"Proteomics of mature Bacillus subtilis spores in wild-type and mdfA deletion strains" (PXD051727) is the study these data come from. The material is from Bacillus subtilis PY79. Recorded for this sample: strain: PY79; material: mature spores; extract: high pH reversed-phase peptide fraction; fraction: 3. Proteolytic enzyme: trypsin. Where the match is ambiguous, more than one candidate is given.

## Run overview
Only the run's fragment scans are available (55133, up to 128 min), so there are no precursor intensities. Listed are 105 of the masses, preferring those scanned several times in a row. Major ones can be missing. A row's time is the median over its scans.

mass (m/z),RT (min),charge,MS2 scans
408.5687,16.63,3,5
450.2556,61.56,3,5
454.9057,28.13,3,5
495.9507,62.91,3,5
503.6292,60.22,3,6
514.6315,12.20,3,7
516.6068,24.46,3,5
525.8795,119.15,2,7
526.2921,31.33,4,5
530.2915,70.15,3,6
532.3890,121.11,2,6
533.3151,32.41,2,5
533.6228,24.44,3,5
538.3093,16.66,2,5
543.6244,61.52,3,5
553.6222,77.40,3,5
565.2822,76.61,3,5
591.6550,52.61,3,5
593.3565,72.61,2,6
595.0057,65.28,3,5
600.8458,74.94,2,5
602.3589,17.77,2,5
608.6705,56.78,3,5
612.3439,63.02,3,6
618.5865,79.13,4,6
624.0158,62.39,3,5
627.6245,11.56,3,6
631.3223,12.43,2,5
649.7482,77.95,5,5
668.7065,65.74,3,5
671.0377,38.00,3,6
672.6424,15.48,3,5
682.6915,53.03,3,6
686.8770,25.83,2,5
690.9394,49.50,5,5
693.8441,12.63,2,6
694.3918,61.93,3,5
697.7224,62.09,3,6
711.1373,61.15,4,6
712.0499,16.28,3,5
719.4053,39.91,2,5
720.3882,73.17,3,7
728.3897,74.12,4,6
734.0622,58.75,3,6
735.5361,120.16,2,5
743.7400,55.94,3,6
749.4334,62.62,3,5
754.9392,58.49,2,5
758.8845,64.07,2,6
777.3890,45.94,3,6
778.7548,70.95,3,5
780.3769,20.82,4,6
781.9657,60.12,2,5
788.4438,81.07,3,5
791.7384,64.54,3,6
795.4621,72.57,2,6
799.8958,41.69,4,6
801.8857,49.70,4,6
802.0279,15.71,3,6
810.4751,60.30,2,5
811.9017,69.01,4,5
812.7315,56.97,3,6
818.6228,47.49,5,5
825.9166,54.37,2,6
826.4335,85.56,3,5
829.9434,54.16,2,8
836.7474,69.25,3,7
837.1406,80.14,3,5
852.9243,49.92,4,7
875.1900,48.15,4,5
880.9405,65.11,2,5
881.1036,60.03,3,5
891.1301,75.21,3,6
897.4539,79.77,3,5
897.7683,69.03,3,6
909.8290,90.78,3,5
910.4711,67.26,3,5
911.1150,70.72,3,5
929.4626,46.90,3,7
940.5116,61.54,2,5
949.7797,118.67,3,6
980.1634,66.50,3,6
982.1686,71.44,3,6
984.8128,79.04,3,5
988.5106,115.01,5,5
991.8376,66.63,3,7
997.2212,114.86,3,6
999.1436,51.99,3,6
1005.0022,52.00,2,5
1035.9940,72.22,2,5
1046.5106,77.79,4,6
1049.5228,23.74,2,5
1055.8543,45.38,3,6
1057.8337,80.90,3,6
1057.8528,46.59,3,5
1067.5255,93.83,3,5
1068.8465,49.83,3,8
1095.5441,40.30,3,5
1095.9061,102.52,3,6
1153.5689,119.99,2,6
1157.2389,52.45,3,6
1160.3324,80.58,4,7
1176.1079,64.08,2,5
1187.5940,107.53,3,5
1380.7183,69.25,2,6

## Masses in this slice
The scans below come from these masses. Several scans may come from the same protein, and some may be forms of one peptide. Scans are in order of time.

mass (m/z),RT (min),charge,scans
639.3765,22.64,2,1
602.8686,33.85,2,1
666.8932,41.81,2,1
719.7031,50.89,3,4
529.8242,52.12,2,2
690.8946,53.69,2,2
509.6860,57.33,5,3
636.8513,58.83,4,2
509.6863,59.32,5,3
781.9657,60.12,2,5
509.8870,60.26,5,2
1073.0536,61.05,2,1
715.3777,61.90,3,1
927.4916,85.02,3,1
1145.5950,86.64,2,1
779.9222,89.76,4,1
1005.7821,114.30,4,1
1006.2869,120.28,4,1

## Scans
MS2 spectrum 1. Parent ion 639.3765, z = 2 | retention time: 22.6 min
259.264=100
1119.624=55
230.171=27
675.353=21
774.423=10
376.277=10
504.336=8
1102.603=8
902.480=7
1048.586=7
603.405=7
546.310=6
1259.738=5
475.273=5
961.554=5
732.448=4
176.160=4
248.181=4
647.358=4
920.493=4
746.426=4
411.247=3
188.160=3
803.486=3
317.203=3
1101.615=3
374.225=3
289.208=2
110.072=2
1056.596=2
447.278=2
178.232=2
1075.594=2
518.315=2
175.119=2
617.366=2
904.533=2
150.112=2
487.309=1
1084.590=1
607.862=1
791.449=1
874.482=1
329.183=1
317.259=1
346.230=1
Putative peptide: [TMT6plex]-SGTAEVQK[TMT6plex] (99%)
Peak labels: 376.28 y1, 504.34 y2, 603.41 y3, 732.45 y4, 803.49 y5, 904.53 y6, 961.55 y7, 317.20 b1, 374.23 b2, 475.27 b3, 546.31 b4, 675.35 b5, 774.42 b6, 902.48 b7, 487.31 y2-NH3, 289.21 a1, 346.23 a2, 447.28 a3, 518.32 a4, 647.36 a5, 746.43 a6, 874.48 a7, 230.17 tag ion

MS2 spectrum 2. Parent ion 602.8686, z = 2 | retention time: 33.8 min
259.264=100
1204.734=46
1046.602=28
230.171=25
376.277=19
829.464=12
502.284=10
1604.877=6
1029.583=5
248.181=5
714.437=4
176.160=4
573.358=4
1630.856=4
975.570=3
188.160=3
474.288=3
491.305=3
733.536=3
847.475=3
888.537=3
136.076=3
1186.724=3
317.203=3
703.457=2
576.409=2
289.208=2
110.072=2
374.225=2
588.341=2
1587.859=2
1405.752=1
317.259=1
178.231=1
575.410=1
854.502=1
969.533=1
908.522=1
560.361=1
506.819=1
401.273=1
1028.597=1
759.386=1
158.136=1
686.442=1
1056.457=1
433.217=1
Putative peptide: [TMT6plex]-SGQVLDK[TMT6plex] (95%)
Peak labels: 376.28 y1, 491.31 y2, 703.46 y4, 888.54 y6, 317.20 b1, 374.23 b2, 502.28 b3, 714.44 b5, 829.46 b6, 289.21 a1, 474.29 a3, 686.44 a5, 1204.73 precursor, 230.17 tag ion

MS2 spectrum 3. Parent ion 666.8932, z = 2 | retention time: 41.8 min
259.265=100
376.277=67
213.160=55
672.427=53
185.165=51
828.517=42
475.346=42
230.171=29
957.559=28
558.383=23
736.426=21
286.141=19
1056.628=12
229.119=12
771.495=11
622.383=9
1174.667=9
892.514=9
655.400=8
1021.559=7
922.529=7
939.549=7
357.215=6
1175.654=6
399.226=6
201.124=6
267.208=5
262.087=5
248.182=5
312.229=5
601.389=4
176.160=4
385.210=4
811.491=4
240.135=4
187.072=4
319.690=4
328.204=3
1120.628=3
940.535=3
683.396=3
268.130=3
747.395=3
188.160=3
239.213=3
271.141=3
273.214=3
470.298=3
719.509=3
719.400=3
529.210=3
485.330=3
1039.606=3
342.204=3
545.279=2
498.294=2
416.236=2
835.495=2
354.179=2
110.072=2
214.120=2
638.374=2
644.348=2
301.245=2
Putative peptide: VLVEGVNM[Oxidation]VK[TMT6plex] (99%)
Peak labels: 376.28 y1, 475.35 y2, 622.38 y3, 736.43 y4, 835.50 y5, 892.51 y6, 1021.56 y7, 1120.63 y8, 213.16 b2, 312.23 b3, 498.29 b5, 558.38 y3-CH4SO, 672.43 y4-CH4SO, 719.40 y4-NH3, 771.50 y5-CH4SO, 828.52 y6-CH4SO, 957.56 y7-CH4SO, 1056.63 y8-CH4SO, 185.17 a2, 470.30 a5, 268.13 internal VEG-H2O, 271.14 internal GVN, 286.14 internal VEG, 342.20 internal LVE, 385.21 internal VEGV, 399.23 internal LVEG, 230.17 tag ion

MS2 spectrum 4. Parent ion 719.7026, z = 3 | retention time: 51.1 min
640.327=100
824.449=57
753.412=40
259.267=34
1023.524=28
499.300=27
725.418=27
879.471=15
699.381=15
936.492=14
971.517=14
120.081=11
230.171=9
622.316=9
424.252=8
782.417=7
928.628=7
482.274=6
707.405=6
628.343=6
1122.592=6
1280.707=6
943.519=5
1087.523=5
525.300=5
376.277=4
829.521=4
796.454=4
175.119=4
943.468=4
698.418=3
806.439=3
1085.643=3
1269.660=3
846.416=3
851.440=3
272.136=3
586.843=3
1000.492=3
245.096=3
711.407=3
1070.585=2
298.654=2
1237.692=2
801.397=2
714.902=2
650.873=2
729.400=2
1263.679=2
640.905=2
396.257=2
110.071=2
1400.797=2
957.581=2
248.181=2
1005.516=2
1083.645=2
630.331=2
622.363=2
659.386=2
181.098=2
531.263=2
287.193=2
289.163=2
Putative peptide: [TMT6plex]-GHTDIAFVSGPM[Oxidation]AEPINR (99%)
Peak labels: 175.12 y1, 289.16 y2, 499.30 y4, 628.34 y5, 699.38 y6, 846.42 y7, 943.47 y8, 1000.49 y9, 1087.52 y10, 287.19 b1, 424.25 b2, 525.30 b3, 640.33 b4, 753.41 b5, 824.45 b6, 971.52 b7, 1070.59 b8, 272.14 y2-NH3, 482.27 y4-NH3, 782.42 y7-CH4SO, 879.47 y8-CH4SO, 936.49 y9-CH4SO, 1023.52 y10-CH4SO, 1122.59 y11-CH4SO, 1269.66 y12-CH4SO, 622.32 b4-H2O, 806.44 b6-H2O, 396.26 a2, 725.42 a5, 796.45 a6, 943.52 a7, 245.10 internal PM[Oxidation], 110.07 Imm-H, 120.08 Imm-F, 230.17 tag ion

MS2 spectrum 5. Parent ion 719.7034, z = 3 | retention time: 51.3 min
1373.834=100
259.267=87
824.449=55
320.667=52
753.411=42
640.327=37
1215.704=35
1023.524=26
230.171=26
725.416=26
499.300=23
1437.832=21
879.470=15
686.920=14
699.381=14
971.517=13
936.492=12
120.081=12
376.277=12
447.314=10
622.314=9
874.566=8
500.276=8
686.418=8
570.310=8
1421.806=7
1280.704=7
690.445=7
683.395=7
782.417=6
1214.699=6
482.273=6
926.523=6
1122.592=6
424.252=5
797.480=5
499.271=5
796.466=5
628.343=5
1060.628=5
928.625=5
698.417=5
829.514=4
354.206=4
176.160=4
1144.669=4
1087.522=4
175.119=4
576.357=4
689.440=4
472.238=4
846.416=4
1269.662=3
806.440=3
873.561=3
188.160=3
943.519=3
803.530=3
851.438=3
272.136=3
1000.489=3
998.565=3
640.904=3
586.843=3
Same precursor as scan 4 and at about the same time. Shared peaks include scan 4's b7, y1, y4, y5, y6, y7, y9 and y10.
Putative peptide: [TMT6plex]-GHTDIAFVSGPM[Oxidation]AEPINR (99%)
Peak labels: 175.12 y1, 499.30 y4, 628.34 y5, 699.38 y6, 846.42 y7, 472.24 y8++, 1000.49 y9, 1087.52 y10, 424.25 b2, 640.33 b4, 320.67 b4++, 753.41 b5, 824.45 b6, 971.52 b7, 272.14 y2-NH3, 482.27 y4-NH3, 782.42 y7-CH4SO, 879.47 y8-CH4SO, 936.49 y9-CH4SO, 1023.52 y10-CH4SO, 1122.59 y11-CH4SO, 1269.66 y12-CH4SO, 622.31 b4-H2O, 806.44 b6-H2O, 570.31 b9-H2O++, 725.42 a5, 943.52 a7, 120.08 Imm-F, 230.17 tag ion

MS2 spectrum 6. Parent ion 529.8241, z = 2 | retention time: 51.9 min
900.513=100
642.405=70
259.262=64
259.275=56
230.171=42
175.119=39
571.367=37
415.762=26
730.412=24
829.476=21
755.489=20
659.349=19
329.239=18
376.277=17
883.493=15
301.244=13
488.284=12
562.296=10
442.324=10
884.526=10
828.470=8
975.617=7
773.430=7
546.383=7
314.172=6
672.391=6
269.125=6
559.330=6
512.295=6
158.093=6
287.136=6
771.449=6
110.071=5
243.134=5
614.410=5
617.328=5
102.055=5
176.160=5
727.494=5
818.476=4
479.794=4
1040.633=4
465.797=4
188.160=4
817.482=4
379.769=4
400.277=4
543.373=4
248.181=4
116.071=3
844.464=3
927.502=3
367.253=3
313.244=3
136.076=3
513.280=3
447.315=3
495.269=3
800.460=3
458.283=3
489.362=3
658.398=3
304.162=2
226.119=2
Putative peptide: [TMT6plex]-VLEAIER (99%)
Peak labels: 175.12 y1, 304.16 y2, 488.28 y4, 617.33 y5, 730.41 y6, 329.24 b1, 442.32 b2, 571.37 b3, 642.41 b4, 755.49 b5, 884.53 b6, 158.09 y1-NH3, 287.14 y2-NH3, 301.24 a1, 543.37 a3, 614.41 a4, 727.49 a5, 314.17 internal LEA, 102.06 Imm-E, 230.17 tag ion

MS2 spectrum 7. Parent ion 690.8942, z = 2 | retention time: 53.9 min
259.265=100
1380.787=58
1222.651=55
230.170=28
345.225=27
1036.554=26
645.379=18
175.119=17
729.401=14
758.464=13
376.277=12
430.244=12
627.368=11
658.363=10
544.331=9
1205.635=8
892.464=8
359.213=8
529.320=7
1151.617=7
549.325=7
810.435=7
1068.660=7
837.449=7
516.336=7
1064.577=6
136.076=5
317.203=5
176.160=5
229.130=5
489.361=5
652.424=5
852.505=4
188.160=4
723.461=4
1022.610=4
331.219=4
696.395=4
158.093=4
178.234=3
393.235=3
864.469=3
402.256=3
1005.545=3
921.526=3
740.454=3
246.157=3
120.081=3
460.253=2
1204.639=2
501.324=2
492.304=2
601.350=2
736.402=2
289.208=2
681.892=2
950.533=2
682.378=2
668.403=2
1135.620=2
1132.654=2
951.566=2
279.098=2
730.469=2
Putative peptide: [TMT6plex]-SNITIYDVAR (90%)
Peak labels: 175.12 y1, 246.16 y2, 345.23 y3, 460.25 y4, 736.40 y6, 837.45 y7, 950.53 y8, 1064.58 y9, 317.20 b1, 544.33 b3, 645.38 b4, 758.46 b5, 921.53 b6, 1036.55 b7, 1135.62 b8, 158.09 y1-NH3, 229.13 y2-NH3, 627.37 b4-H2O, 740.45 b5-H2O, 289.21 a1, 516.34 a3, 730.47 a5, 682.38 precursor-NH3++, 136.08 Imm-Y, 230.17 tag ion
Looks chimeric with: [TMT6plex]-EAVEAYIK[TMT6plex] (2+, m/z 690.91): 376.28 y1, 489.36 y2, 529.32 b3, 652.42 y3, 658.36 b4, 723.46 y4, 729.40 b5, 852.51 y5, 892.46 b6, 1005.55 b7, 1022.61 y7

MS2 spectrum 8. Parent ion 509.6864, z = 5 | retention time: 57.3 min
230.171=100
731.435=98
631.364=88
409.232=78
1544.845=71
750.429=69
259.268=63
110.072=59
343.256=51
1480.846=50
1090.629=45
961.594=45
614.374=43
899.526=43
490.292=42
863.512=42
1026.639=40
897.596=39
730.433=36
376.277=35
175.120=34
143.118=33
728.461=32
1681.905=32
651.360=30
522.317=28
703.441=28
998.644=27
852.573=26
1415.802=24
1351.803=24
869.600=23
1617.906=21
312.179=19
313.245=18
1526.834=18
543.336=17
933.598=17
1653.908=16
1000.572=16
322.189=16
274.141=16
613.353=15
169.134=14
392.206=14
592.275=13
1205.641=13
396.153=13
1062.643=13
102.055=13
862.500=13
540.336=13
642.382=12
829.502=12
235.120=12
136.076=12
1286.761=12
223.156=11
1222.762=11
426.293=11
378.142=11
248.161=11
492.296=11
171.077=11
Putative peptide: [TMT6plex]-LM[Oxidation]NK[TMT6plex]EPVEEHIVELPHR (99%)
Peak labels: 175.12 y1, 312.18 y2, 409.23 y3, 522.32 y4, 651.36 y5, 750.43 y6, 863.51 y7, 1000.57 y8, 343.26 b1, 490.29 b2, 961.59 b4, 1090.63 b5, 1286.76 b7, 1415.80 b8, 1544.85 b9, 1681.91 b10, 392.21 y3-NH3, 426.29 b2-CH4SO, 540.34 b3-CH4SO, 897.60 b4-CH4SO, 1026.64 b5-CH4SO, 1222.76 b7-CH4SO, 1351.80 b8-CH4SO, 1480.85 b9-CH4SO, 1526.83 b9-H2O, 1617.91 b10-CH4SO, 933.60 a4, 1062.64 a5, 1653.91 a10, 378.14 internal EEH-H2O, 396.15 internal EEH, 592.28 internal PVEEH, 102.06 Imm-E, 110.07 Imm-H, 230.17 tag ion

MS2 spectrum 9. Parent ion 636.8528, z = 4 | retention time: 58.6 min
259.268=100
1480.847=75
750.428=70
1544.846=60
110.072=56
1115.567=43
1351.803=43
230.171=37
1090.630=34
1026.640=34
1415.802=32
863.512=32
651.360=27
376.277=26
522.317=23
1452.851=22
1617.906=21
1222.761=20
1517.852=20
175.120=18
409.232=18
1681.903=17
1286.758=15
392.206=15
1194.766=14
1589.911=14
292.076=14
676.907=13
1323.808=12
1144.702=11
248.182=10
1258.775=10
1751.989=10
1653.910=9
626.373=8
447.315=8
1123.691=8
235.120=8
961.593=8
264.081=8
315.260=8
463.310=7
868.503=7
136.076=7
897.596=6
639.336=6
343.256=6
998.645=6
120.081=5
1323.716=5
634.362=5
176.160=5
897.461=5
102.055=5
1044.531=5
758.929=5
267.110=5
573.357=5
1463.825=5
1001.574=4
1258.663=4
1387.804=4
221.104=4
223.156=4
Same neutral mass as scan 8, at another charge. Shared peaks include scan 8's b9, b10, y1, y3, y4, y5, y6 and y7.
Putative peptide: [TMT6plex]-LM[Oxidation]NK[TMT6plex]EPVEEHIVELPHR (99%)
Peak labels: 175.12 y1, 409.23 y3, 522.32 y4, 651.36 y5, 750.43 y6, 863.51 y7, 1258.66 y10, 343.26 b1, 961.59 b4, 1090.63 b5, 1286.76 b7, 1415.80 b8, 1544.85 b9, 1681.90 b10, 392.21 y3-NH3, 897.60 b4-CH4SO, 1026.64 b5-CH4SO, 1123.69 b6-CH4SO, 1222.76 b7-CH4SO, 1351.80 b8-CH4SO, 1480.85 b9-CH4SO, 1617.91 b10-CH4SO, 315.26 a1, 1387.80 a8, 1653.91 a10, 102.06 Imm-E, 110.07 Imm-H, 230.17 tag ion

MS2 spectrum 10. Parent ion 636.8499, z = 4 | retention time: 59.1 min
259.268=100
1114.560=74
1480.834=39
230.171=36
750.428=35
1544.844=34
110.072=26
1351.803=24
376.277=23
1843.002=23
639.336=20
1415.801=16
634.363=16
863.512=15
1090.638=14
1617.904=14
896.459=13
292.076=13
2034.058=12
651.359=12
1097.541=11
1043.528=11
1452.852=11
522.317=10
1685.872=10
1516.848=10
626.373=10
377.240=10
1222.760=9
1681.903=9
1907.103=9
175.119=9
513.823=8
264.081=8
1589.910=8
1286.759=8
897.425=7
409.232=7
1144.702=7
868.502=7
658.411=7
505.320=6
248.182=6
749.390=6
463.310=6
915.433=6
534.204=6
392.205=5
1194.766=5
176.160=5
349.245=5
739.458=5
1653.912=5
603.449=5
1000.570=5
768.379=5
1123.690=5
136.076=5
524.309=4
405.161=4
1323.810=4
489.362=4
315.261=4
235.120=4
Same precursor as scan 9. Shared peaks include that scan's b9, b10, y1, y3, y4, y5, y6 and y7.
Putative peptide: [TMT6plex]-LM[Oxidation]NK[TMT6plex]EPVEEHIVELPHR (90%)
Peak labels: 175.12 y1, 409.23 y3, 522.32 y4, 651.36 y5, 750.43 y6, 863.51 y7, 1000.57 y8, 1090.64 b5, 1286.76 b7, 1415.80 b8, 1544.84 b9, 1681.90 b10, 392.21 y3-NH3, 1123.69 b6-CH4SO, 1222.76 b7-CH4SO, 1351.80 b8-CH4SO, 1617.90 b10-CH4SO, 315.26 a1, 1516.85 a9, 1653.91 a10, 110.07 Imm-H, 230.17 tag ion

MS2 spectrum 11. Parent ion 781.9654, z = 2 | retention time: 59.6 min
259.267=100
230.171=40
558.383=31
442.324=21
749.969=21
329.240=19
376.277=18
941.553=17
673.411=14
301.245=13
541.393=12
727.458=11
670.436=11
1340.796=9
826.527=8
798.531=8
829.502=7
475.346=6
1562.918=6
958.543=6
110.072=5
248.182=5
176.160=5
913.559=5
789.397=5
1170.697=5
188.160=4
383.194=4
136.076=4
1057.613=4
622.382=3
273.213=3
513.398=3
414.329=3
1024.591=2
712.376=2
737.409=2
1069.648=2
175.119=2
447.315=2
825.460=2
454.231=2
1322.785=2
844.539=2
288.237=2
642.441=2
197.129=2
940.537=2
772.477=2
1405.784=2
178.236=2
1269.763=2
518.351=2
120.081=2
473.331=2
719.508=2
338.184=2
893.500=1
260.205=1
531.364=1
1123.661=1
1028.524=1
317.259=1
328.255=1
Against scan 3, this peptide measures about 230.14 Da heavier. The peaks in common include that scan's y1, y2 and y3.
Putative peptide: [TMT6plex]-VLVEGVN[Deamidated]M[Oxidation]VK[TMT6plex] (99%)
Peak labels: 376.28 y1, 475.35 y2, 622.38 y3, 737.41 y4, 893.50 y6, 329.24 b1, 442.32 b2, 541.39 b3, 670.44 b4, 727.46 b5, 826.53 b6, 941.55 b7, 558.38 y3-CH4SO, 673.41 y4-CH4SO, 772.48 y5-CH4SO, 829.50 y6-CH4SO, 958.54 y7-CH4SO, 1057.61 y8-CH4SO, 1170.70 y9-CH4SO, 1024.59 b8-CH4SO, 1123.66 b9-CH4SO, 301.25 a1, 414.33 a2, 513.40 a3, 642.44 a4, 798.53 a6, 913.56 a7, 749.97 precursor-CH4SO++, 1562.92 precursor, 230.17 tag ion

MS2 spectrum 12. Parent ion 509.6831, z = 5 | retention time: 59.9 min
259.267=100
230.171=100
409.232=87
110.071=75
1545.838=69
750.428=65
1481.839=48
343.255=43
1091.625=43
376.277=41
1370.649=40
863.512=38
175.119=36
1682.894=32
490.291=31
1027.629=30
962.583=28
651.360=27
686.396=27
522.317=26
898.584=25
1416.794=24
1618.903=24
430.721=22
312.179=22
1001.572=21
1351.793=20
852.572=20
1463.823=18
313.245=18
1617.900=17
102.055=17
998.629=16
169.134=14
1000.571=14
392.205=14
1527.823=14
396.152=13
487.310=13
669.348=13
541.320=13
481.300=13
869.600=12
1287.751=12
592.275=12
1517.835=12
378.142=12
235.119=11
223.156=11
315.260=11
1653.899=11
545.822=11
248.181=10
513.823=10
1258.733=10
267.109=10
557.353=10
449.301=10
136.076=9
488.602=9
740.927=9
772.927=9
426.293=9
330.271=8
Same neutral mass as scan 9, in a different charge state. The peaks in common include that scan's b1, y1, y3, y4, y5, y6 and y7.
Putative peptide: [TMT6plex]-LM[Oxidation]NK[TMT6plex]EPVEEHIVELPHR (90%)
Peak labels: 175.12 y1, 312.18 y2, 409.23 y3, 522.32 y4, 651.36 y5, 750.43 y6, 863.51 y7, 1000.57 y8, 343.26 b1, 490.29 b2, 481.30 b4++, 545.82 b5++, 772.93 b9++, 392.21 y3-NH3, 426.29 b2-CH4SO, 1527.82 b9-NH3, 1617.90 b10-CH4SO, 315.26 a1, 378.14 internal EEH-H2O, 396.15 internal EEH, 592.28 internal PVEEH, 102.06 Imm-E, 110.07 Imm-H, 230.17 tag ion, 1618.90 b10-CH4SO 13C

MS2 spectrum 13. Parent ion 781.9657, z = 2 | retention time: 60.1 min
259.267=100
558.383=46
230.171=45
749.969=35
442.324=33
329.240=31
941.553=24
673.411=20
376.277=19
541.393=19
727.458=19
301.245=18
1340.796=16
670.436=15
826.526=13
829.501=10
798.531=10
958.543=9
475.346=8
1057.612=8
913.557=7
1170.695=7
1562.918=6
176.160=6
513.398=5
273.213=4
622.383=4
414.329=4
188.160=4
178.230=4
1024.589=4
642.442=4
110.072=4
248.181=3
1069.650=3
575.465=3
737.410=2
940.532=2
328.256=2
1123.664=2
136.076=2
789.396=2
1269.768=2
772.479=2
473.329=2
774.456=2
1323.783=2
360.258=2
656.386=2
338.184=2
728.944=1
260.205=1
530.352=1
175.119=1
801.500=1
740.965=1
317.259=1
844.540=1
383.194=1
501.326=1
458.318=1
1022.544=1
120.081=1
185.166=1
Same precursor as scan 11. Shared peaks include that scan's b4, b5, b6, b7, y1, y2, y3 and y4.
Putative peptide: [TMT6plex]-VLVEGVN[Deamidated]M[Oxidation]VK[TMT6plex] (99%)
Peak labels: 376.28 y1, 475.35 y2, 622.38 y3, 737.41 y4, 1022.54 y7, 329.24 b1, 442.32 b2, 541.39 b3, 670.44 b4, 727.46 b5, 826.53 b6, 941.55 b7, 458.32 y2-NH3, 558.38 y3-CH4SO, 673.41 y4-CH4SO, 772.48 y5-CH4SO, 829.50 y6-CH4SO, 958.54 y7-CH4SO, 1057.61 y8-CH4SO, 1170.70 y9-CH4SO, 1024.59 b8-CH4SO, 1123.66 b9-CH4SO, 301.25 a1, 414.33 a2, 513.40 a3, 642.44 a4, 798.53 a6, 913.56 a7, 749.97 precursor-CH4SO++, 230.17 tag ion

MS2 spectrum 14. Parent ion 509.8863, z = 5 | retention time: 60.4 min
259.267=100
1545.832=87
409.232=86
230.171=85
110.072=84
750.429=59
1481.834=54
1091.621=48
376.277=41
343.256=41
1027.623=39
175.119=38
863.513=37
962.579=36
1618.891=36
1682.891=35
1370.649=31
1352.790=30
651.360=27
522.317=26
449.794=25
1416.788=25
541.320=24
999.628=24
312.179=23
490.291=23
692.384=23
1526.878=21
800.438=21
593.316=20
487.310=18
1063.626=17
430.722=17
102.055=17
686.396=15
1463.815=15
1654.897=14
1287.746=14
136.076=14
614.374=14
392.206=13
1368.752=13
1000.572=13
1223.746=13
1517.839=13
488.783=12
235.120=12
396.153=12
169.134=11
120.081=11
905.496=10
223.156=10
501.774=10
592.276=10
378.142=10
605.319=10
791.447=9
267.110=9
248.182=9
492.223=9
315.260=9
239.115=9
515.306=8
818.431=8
Relative to scan 8, the neutral mass is about 1.00 Da heavier. The peaks in common include scan 8's y1, y2, y3, y4, y5, y6, y7 and y8. Shifted by that mass: scan 8's b4 to 962.58, b5 to 1091.62, b7 to 1287.75, b8 to 1416.79, b9 to 1545.83.
Putative peptide: [TMT6plex]-LM[Oxidation]N[Deamidated]K[TMT6plex]EPVEEHIVELPHR (99%)
Peak labels: 175.12 y1, 312.18 y2, 409.23 y3, 522.32 y4, 651.36 y5, 750.43 y6, 863.51 y7, 1000.57 y8, 343.26 b1, 490.29 b2, 605.32 b3, 962.58 b4, 1091.62 b5, 1287.75 b7, 1416.79 b8, 1545.83 b9, 1682.89 b10, 392.21 y3-NH3, 541.32 b3-CH4SO, 1027.62 b5-CH4SO, 1223.75 b7-CH4SO, 1352.79 b8-CH4SO, 1481.83 b9-CH4SO, 1618.89 b10-CH4SO, 315.26 a1, 1063.63 a5, 1517.84 a9, 1654.90 a10, 235.12 internal PH, 239.12 internal EH-CO, 267.11 internal EH, 378.14 internal EEH-H2O, 396.15 internal EEH, 487.31 internal K[TMT6plex]E, 592.28 internal PVEEH, 102.06 Imm-E, 110.07 Imm-H, 230.17 tag ion

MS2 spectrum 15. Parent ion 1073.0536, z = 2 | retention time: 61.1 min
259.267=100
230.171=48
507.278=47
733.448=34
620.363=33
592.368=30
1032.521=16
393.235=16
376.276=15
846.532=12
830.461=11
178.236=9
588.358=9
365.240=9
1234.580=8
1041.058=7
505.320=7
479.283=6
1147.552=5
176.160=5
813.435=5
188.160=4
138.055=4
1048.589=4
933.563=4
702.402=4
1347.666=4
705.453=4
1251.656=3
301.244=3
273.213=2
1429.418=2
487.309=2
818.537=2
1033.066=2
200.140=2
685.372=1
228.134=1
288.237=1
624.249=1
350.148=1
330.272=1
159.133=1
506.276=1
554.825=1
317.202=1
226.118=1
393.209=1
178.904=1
Putative peptide: [TMT6plex]-YNIILSN[Deamidated]SDQNM[Oxidation]EK[TMT6plex] with an M+1 precursor (80%)
Peak labels: 376.28 y1, 505.32 y2, 393.24 b1, 507.28 b2, 620.36 b3, 733.45 b4, 846.53 b5, 933.56 b6, 1048.59 b7, 487.31 y2-H2O, 588.36 y3-CH4SO, 702.40 y4-CH4SO, 830.46 y5-CH4SO, 1032.52 y7-CH4SO, 1147.55 y8-CH4SO, 1234.58 y9-CH4SO, 1347.67 y10-CH4SO, 365.24 a1, 479.28 a2, 592.37 a3, 705.45 a4, 818.54 a5, 200.14 internal NI-CO, 228.13 internal NI, 230.17 tag ion

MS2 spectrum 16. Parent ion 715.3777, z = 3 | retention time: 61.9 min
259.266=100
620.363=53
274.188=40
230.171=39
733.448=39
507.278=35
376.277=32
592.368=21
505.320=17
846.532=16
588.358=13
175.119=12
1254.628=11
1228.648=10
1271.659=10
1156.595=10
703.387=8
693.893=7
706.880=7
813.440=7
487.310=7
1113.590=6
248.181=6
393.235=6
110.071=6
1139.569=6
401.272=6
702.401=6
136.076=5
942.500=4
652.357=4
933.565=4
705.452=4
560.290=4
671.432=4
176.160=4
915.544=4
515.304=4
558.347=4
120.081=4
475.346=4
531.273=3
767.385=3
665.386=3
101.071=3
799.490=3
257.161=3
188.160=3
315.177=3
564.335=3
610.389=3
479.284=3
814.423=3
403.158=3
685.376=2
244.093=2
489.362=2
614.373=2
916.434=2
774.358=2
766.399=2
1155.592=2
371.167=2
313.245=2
Putative peptide: [TMT6plex]-YNIILSNSDQNM[Oxidation]EK[TMT6plex] with an M+1 precursor (98%)
Peak labels: 376.28 y1, 505.32 y2, 652.36 y3, 766.40 y4, 393.24 b1, 507.28 b2, 620.36 b3, 733.45 b4, 846.53 b5, 933.57 b6, 487.31 y2-H2O, 588.36 y3-CH4SO, 702.40 y4-CH4SO, 479.28 a2, 592.37 a3, 705.45 a4, 101.07 Imm-Q, 136.08 Imm-Y, 230.17 tag ion

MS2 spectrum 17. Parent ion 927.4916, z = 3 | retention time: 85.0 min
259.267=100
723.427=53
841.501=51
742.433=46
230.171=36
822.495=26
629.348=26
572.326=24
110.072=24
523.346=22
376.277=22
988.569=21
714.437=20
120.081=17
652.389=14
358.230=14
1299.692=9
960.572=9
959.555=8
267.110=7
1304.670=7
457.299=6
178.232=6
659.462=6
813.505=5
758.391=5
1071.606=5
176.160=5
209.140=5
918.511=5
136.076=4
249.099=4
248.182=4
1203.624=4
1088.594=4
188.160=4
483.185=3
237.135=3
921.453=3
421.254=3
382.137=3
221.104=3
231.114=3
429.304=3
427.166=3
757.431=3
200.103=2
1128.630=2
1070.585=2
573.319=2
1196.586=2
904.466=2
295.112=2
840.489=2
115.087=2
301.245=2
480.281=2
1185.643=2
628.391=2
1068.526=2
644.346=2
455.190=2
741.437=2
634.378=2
Putative peptide: [TMT6plex]-QVDGIVFM[Oxidation]GGNITDEHVAEFK[TMT6plex] (90%)
Peak labels: 376.28 y1, 523.35 y2, 652.39 y3, 723.43 y4, 822.50 y5, 959.56 y6, 480.28 y6++, 1088.59 y7, 1203.62 y8, 1304.67 y9, 358.23 b1, 457.30 b2, 572.33 b3, 629.35 b4, 742.43 b5, 841.50 b6, 988.57 b7, 634.38 y3-H2O, 1070.59 y7-H2O, 1071.61 b8-CH4SO, 1128.63 b9-CH4SO, 1185.64 b10-CH4SO, 1299.69 b11-CH4SO, 429.30 a2, 714.44 a5, 813.51 a6, 960.57 a7, 209.14 internal HV-CO, 237.14 internal HV, 249.10 internal EH-H2O, 267.11 internal EH, 295.11 internal FM[Oxidation], 382.14 internal DEH, 483.19 internal TDEH, 110.07 Imm-H, 120.08 Imm-F, 230.17 tag ion
Looks chimeric with: [TMT6plex]-EVDANYFQHIPYLEQEM[Oxidation]K[TMT6plex]ENTDYK[TMT6plex] (4+, m/z 927.72): 644.35 b4, 758.39 b5, 921.45 b6, 1068.53 b7, 1196.59 b8

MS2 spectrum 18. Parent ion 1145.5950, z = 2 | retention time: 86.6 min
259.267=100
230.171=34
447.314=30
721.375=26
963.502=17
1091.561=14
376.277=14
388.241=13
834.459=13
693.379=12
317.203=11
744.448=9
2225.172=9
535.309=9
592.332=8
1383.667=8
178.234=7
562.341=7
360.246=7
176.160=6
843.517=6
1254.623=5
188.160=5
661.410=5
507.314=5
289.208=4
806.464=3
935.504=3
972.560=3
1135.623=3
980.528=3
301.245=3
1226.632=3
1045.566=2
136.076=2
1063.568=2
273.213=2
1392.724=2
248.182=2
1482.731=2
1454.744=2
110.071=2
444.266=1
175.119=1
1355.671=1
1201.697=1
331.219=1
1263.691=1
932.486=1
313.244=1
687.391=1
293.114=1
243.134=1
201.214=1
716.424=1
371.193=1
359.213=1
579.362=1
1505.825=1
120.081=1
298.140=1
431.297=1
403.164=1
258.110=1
Putative peptide: [TMT6plex]-SAFGELEQYEVM[Oxidation]VDAK[TMT6plex] (90%)
Peak labels: 376.28 y1, 447.31 y2, 562.34 y3, 661.41 y4, 317.20 b1, 388.24 b2, 535.31 b3, 592.33 b4, 721.38 b5, 834.46 b6, 963.50 b7, 1091.56 b8, 1254.62 b9, 1383.67 b10, 1482.73 b11, 744.45 y5-CH4SO, 843.52 y6-CH4SO, 972.56 y7-CH4SO, 1135.62 y8-CH4SO, 1392.72 y10-CH4SO, 289.21 a1, 360.25 a2, 507.31 a3, 693.38 a5, 806.46 a6, 935.50 a7, 1063.57 a8, 1226.63 a9, 1355.67 a10, 1454.74 a11, 243.13 internal EL, 258.11 internal EQ, 293.11 internal YE, 371.19 internal LEQ, 120.08 Imm-F, 136.08 Imm-Y, 230.17 tag ion

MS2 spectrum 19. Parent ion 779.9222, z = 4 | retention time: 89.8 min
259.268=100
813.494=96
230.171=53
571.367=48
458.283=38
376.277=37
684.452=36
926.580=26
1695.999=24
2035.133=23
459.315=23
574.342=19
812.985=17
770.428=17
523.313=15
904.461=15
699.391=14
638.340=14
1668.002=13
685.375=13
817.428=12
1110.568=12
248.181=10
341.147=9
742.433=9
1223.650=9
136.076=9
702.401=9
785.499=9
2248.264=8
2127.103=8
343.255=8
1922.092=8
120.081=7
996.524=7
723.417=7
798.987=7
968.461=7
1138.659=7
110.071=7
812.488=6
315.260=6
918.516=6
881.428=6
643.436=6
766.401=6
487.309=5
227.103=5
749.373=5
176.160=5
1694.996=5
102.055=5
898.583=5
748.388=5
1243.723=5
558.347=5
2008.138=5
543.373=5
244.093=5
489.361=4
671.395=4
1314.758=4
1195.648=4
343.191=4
Putative peptide: [TMT6plex]-IDIIELPDEK[TMT6plex]APENLSDQDM[Oxidation]K[TMT6plex] (99%)
Peak labels: 376.28 y1, 523.31 y2, 638.34 y3, 766.40 y4, 881.43 y5, 968.46 y6, 343.26 b1, 458.28 b2, 571.37 b3, 684.45 b4, 813.49 b5, 926.58 b6, 1138.66 b8, 812.99 b10++, 1696.00 b11, 1922.09 b13, 459.32 y2-CH4SO, 574.34 y3-CH4SO, 702.40 y4-CH4SO, 748.39 y4-H2O, 749.37 y4-NH3, 817.43 y5-CH4SO, 904.46 y6-CH4SO, 2127.10 y15-CH4SO, 315.26 a1, 543.37 a3, 785.50 a5, 898.58 a6, 1668.00 a11, 227.10 internal PE, 244.09 internal EN, 341.15 internal PEN, 487.31 internal EK[TMT6plex], 558.35 internal EK[TMT6plex]A, 699.39 internal PDEK[TMT6plex], 770.43 internal PDEK[TMT6plex]A, 102.06 Imm-E, 230.17 tag ion

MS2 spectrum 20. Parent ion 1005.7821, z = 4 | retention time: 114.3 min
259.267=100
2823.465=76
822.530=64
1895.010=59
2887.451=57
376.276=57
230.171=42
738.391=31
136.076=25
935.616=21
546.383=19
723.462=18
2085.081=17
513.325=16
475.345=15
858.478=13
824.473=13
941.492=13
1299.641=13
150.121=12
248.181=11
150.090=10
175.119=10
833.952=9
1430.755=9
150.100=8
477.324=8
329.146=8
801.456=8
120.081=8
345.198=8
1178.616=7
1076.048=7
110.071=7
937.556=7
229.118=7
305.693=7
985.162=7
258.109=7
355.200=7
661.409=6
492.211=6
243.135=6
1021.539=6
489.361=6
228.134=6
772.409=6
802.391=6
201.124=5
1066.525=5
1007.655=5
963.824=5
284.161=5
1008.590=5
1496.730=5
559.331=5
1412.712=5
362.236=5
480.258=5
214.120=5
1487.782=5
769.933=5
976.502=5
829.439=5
Putative peptide: [TMT6plex]-SPVPIVLAASVEEQEETPSVAIDYEQAIYDAVK[TMT6plex] with an M+1 precursor (65%); [TMT6plex]-SPVPIVLAASVEEQ[Deamidated]EETPSVAIDYEQAIYDAVK[TMT6plex] (10%); [TMT6plex]-SPVPIVLAASVEEQEETPSVAIDYEQ[Deamidated]AIYDAVK[TMT6plex] (10%)
Peak labels (best match): 376.28 y1, 475.35 y2, 546.38 y3, 661.41 y4, 824.47 y5, 937.56 y6, 1008.59 y7, 513.33 b3, 723.46 b5, 822.53 b6, 935.62 b7, 284.16 internal PSV, 329.15 internal EQA, 355.20 internal PSVA, 492.21 internal YEQA, 136.08 Imm-Y, 230.17 tag ion

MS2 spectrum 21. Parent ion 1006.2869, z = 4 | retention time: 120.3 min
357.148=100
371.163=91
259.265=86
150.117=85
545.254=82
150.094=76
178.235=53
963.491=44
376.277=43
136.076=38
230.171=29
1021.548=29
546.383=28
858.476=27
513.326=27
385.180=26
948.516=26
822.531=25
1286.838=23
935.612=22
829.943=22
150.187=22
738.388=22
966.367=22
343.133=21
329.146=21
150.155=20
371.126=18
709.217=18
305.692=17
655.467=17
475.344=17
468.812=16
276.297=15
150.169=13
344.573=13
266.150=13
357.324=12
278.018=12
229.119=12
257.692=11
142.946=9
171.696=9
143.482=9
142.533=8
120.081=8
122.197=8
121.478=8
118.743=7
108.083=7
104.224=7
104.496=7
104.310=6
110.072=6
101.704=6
Putative peptide: [TMT6plex]-SPVPIVLAASVEEQEETPSVAIDYEQAIYDAVK[TMT6plex] with an M+3 precursor (55%)
Peak labels: 376.28 y1, 475.34 y2, 546.38 y3, 513.33 b3, 822.53 b6, 935.61 b7, 136.08 Imm-Y, 230.17 tag ion

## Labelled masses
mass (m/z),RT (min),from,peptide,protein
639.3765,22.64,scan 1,[TMT6plex]-SGTAEVQK[TMT6plex],ytmB
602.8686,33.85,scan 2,[TMT6plex]-SGQVLDK[TMT6plex],rplX
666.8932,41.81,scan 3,VLVEGVNM[Oxidation]VK[TMT6plex],rplX
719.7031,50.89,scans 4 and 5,[TMT6plex]-GHTDIAFVSGPM[Oxidation]AEPINR,ccpA
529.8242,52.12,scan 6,[TMT6plex]-VLEAIER,ccpA
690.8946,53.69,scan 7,[TMT6plex]-SNITIYDVAR,ccpA
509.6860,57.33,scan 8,[TMT6plex]-LM[Oxidation]NK[TMT6plex]EPVEEHIVELPHR,ccpA
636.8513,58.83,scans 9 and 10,[TMT6plex]-LM[Oxidation]NK[TMT6plex]EPVEEHIVELPHR,ccpA
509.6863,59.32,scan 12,[TMT6plex]-LM[Oxidation]NK[TMT6plex]EPVEEHIVELPHR,ccpA
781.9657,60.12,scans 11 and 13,[TMT6plex]-VLVEGVN[Deamidated]M[Oxidation]VK[TMT6plex],rplX
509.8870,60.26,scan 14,[TMT6plex]-LM[Oxidation]N[Deamidated]K[TMT6plex]EPVEEHIVELPHR,ccpA
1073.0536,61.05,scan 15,[TMT6plex]-YNIILSN[Deamidated]SDQNM[Oxidation]EK[TMT6plex] with an M+1 precursor (uncertain),"ccpA, if the peptide is right"
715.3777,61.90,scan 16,[TMT6plex]-YNIILSNSDQNM[Oxidation]EK[TMT6plex] with an M+1 precursor,ccpA
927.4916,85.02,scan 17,[TMT6plex]-QVDGIVFM[Oxidation]GGNITDEHVAEFK[TMT6plex],ccpA
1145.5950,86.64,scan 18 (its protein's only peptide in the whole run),[TMT6plex]-SAFGELEQYEVM[Oxidation]VDAK[TMT6plex],ytzB (rests on one peptide)
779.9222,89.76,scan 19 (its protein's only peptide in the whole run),[TMT6plex]-IDIIELPDEK[TMT6plex]APENLSDQDM[Oxidation]K[TMT6plex],rlmH (rests on one peptide)
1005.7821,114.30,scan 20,[TMT6plex]-SPVPIVLAASVEEQEETPSVAIDYEQAIYDAVK[TMT6plex] with an M+1 precursor (uncertain),ccpA
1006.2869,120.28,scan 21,[TMT6plex]-SPVPIVLAASVEEQEETPSVAIDYEQAIYDAVK[TMT6plex] with an M+3 precursor (uncertain),"ccpA, if the peptide is right"

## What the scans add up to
- Scans 2, 3, 11 and 13: 2 peptides of Large ribosomal subunit protein uL24 (rplX, P0CI78). These scans cover residues 33-42 and 97-103 of its 103 residues.
- Scans 4, 5, 6, 7, 8, 9, 10, 12, 14, 16, 17 and 20: 7 peptides of Catabolite control protein A (ccpA, P25144). These scans cover residues 2-11, 38-44, 92-105, 117-137, 139-171, 177-194 and 309-325 of its 334 residues. Scans 15 and 21 may belong here too.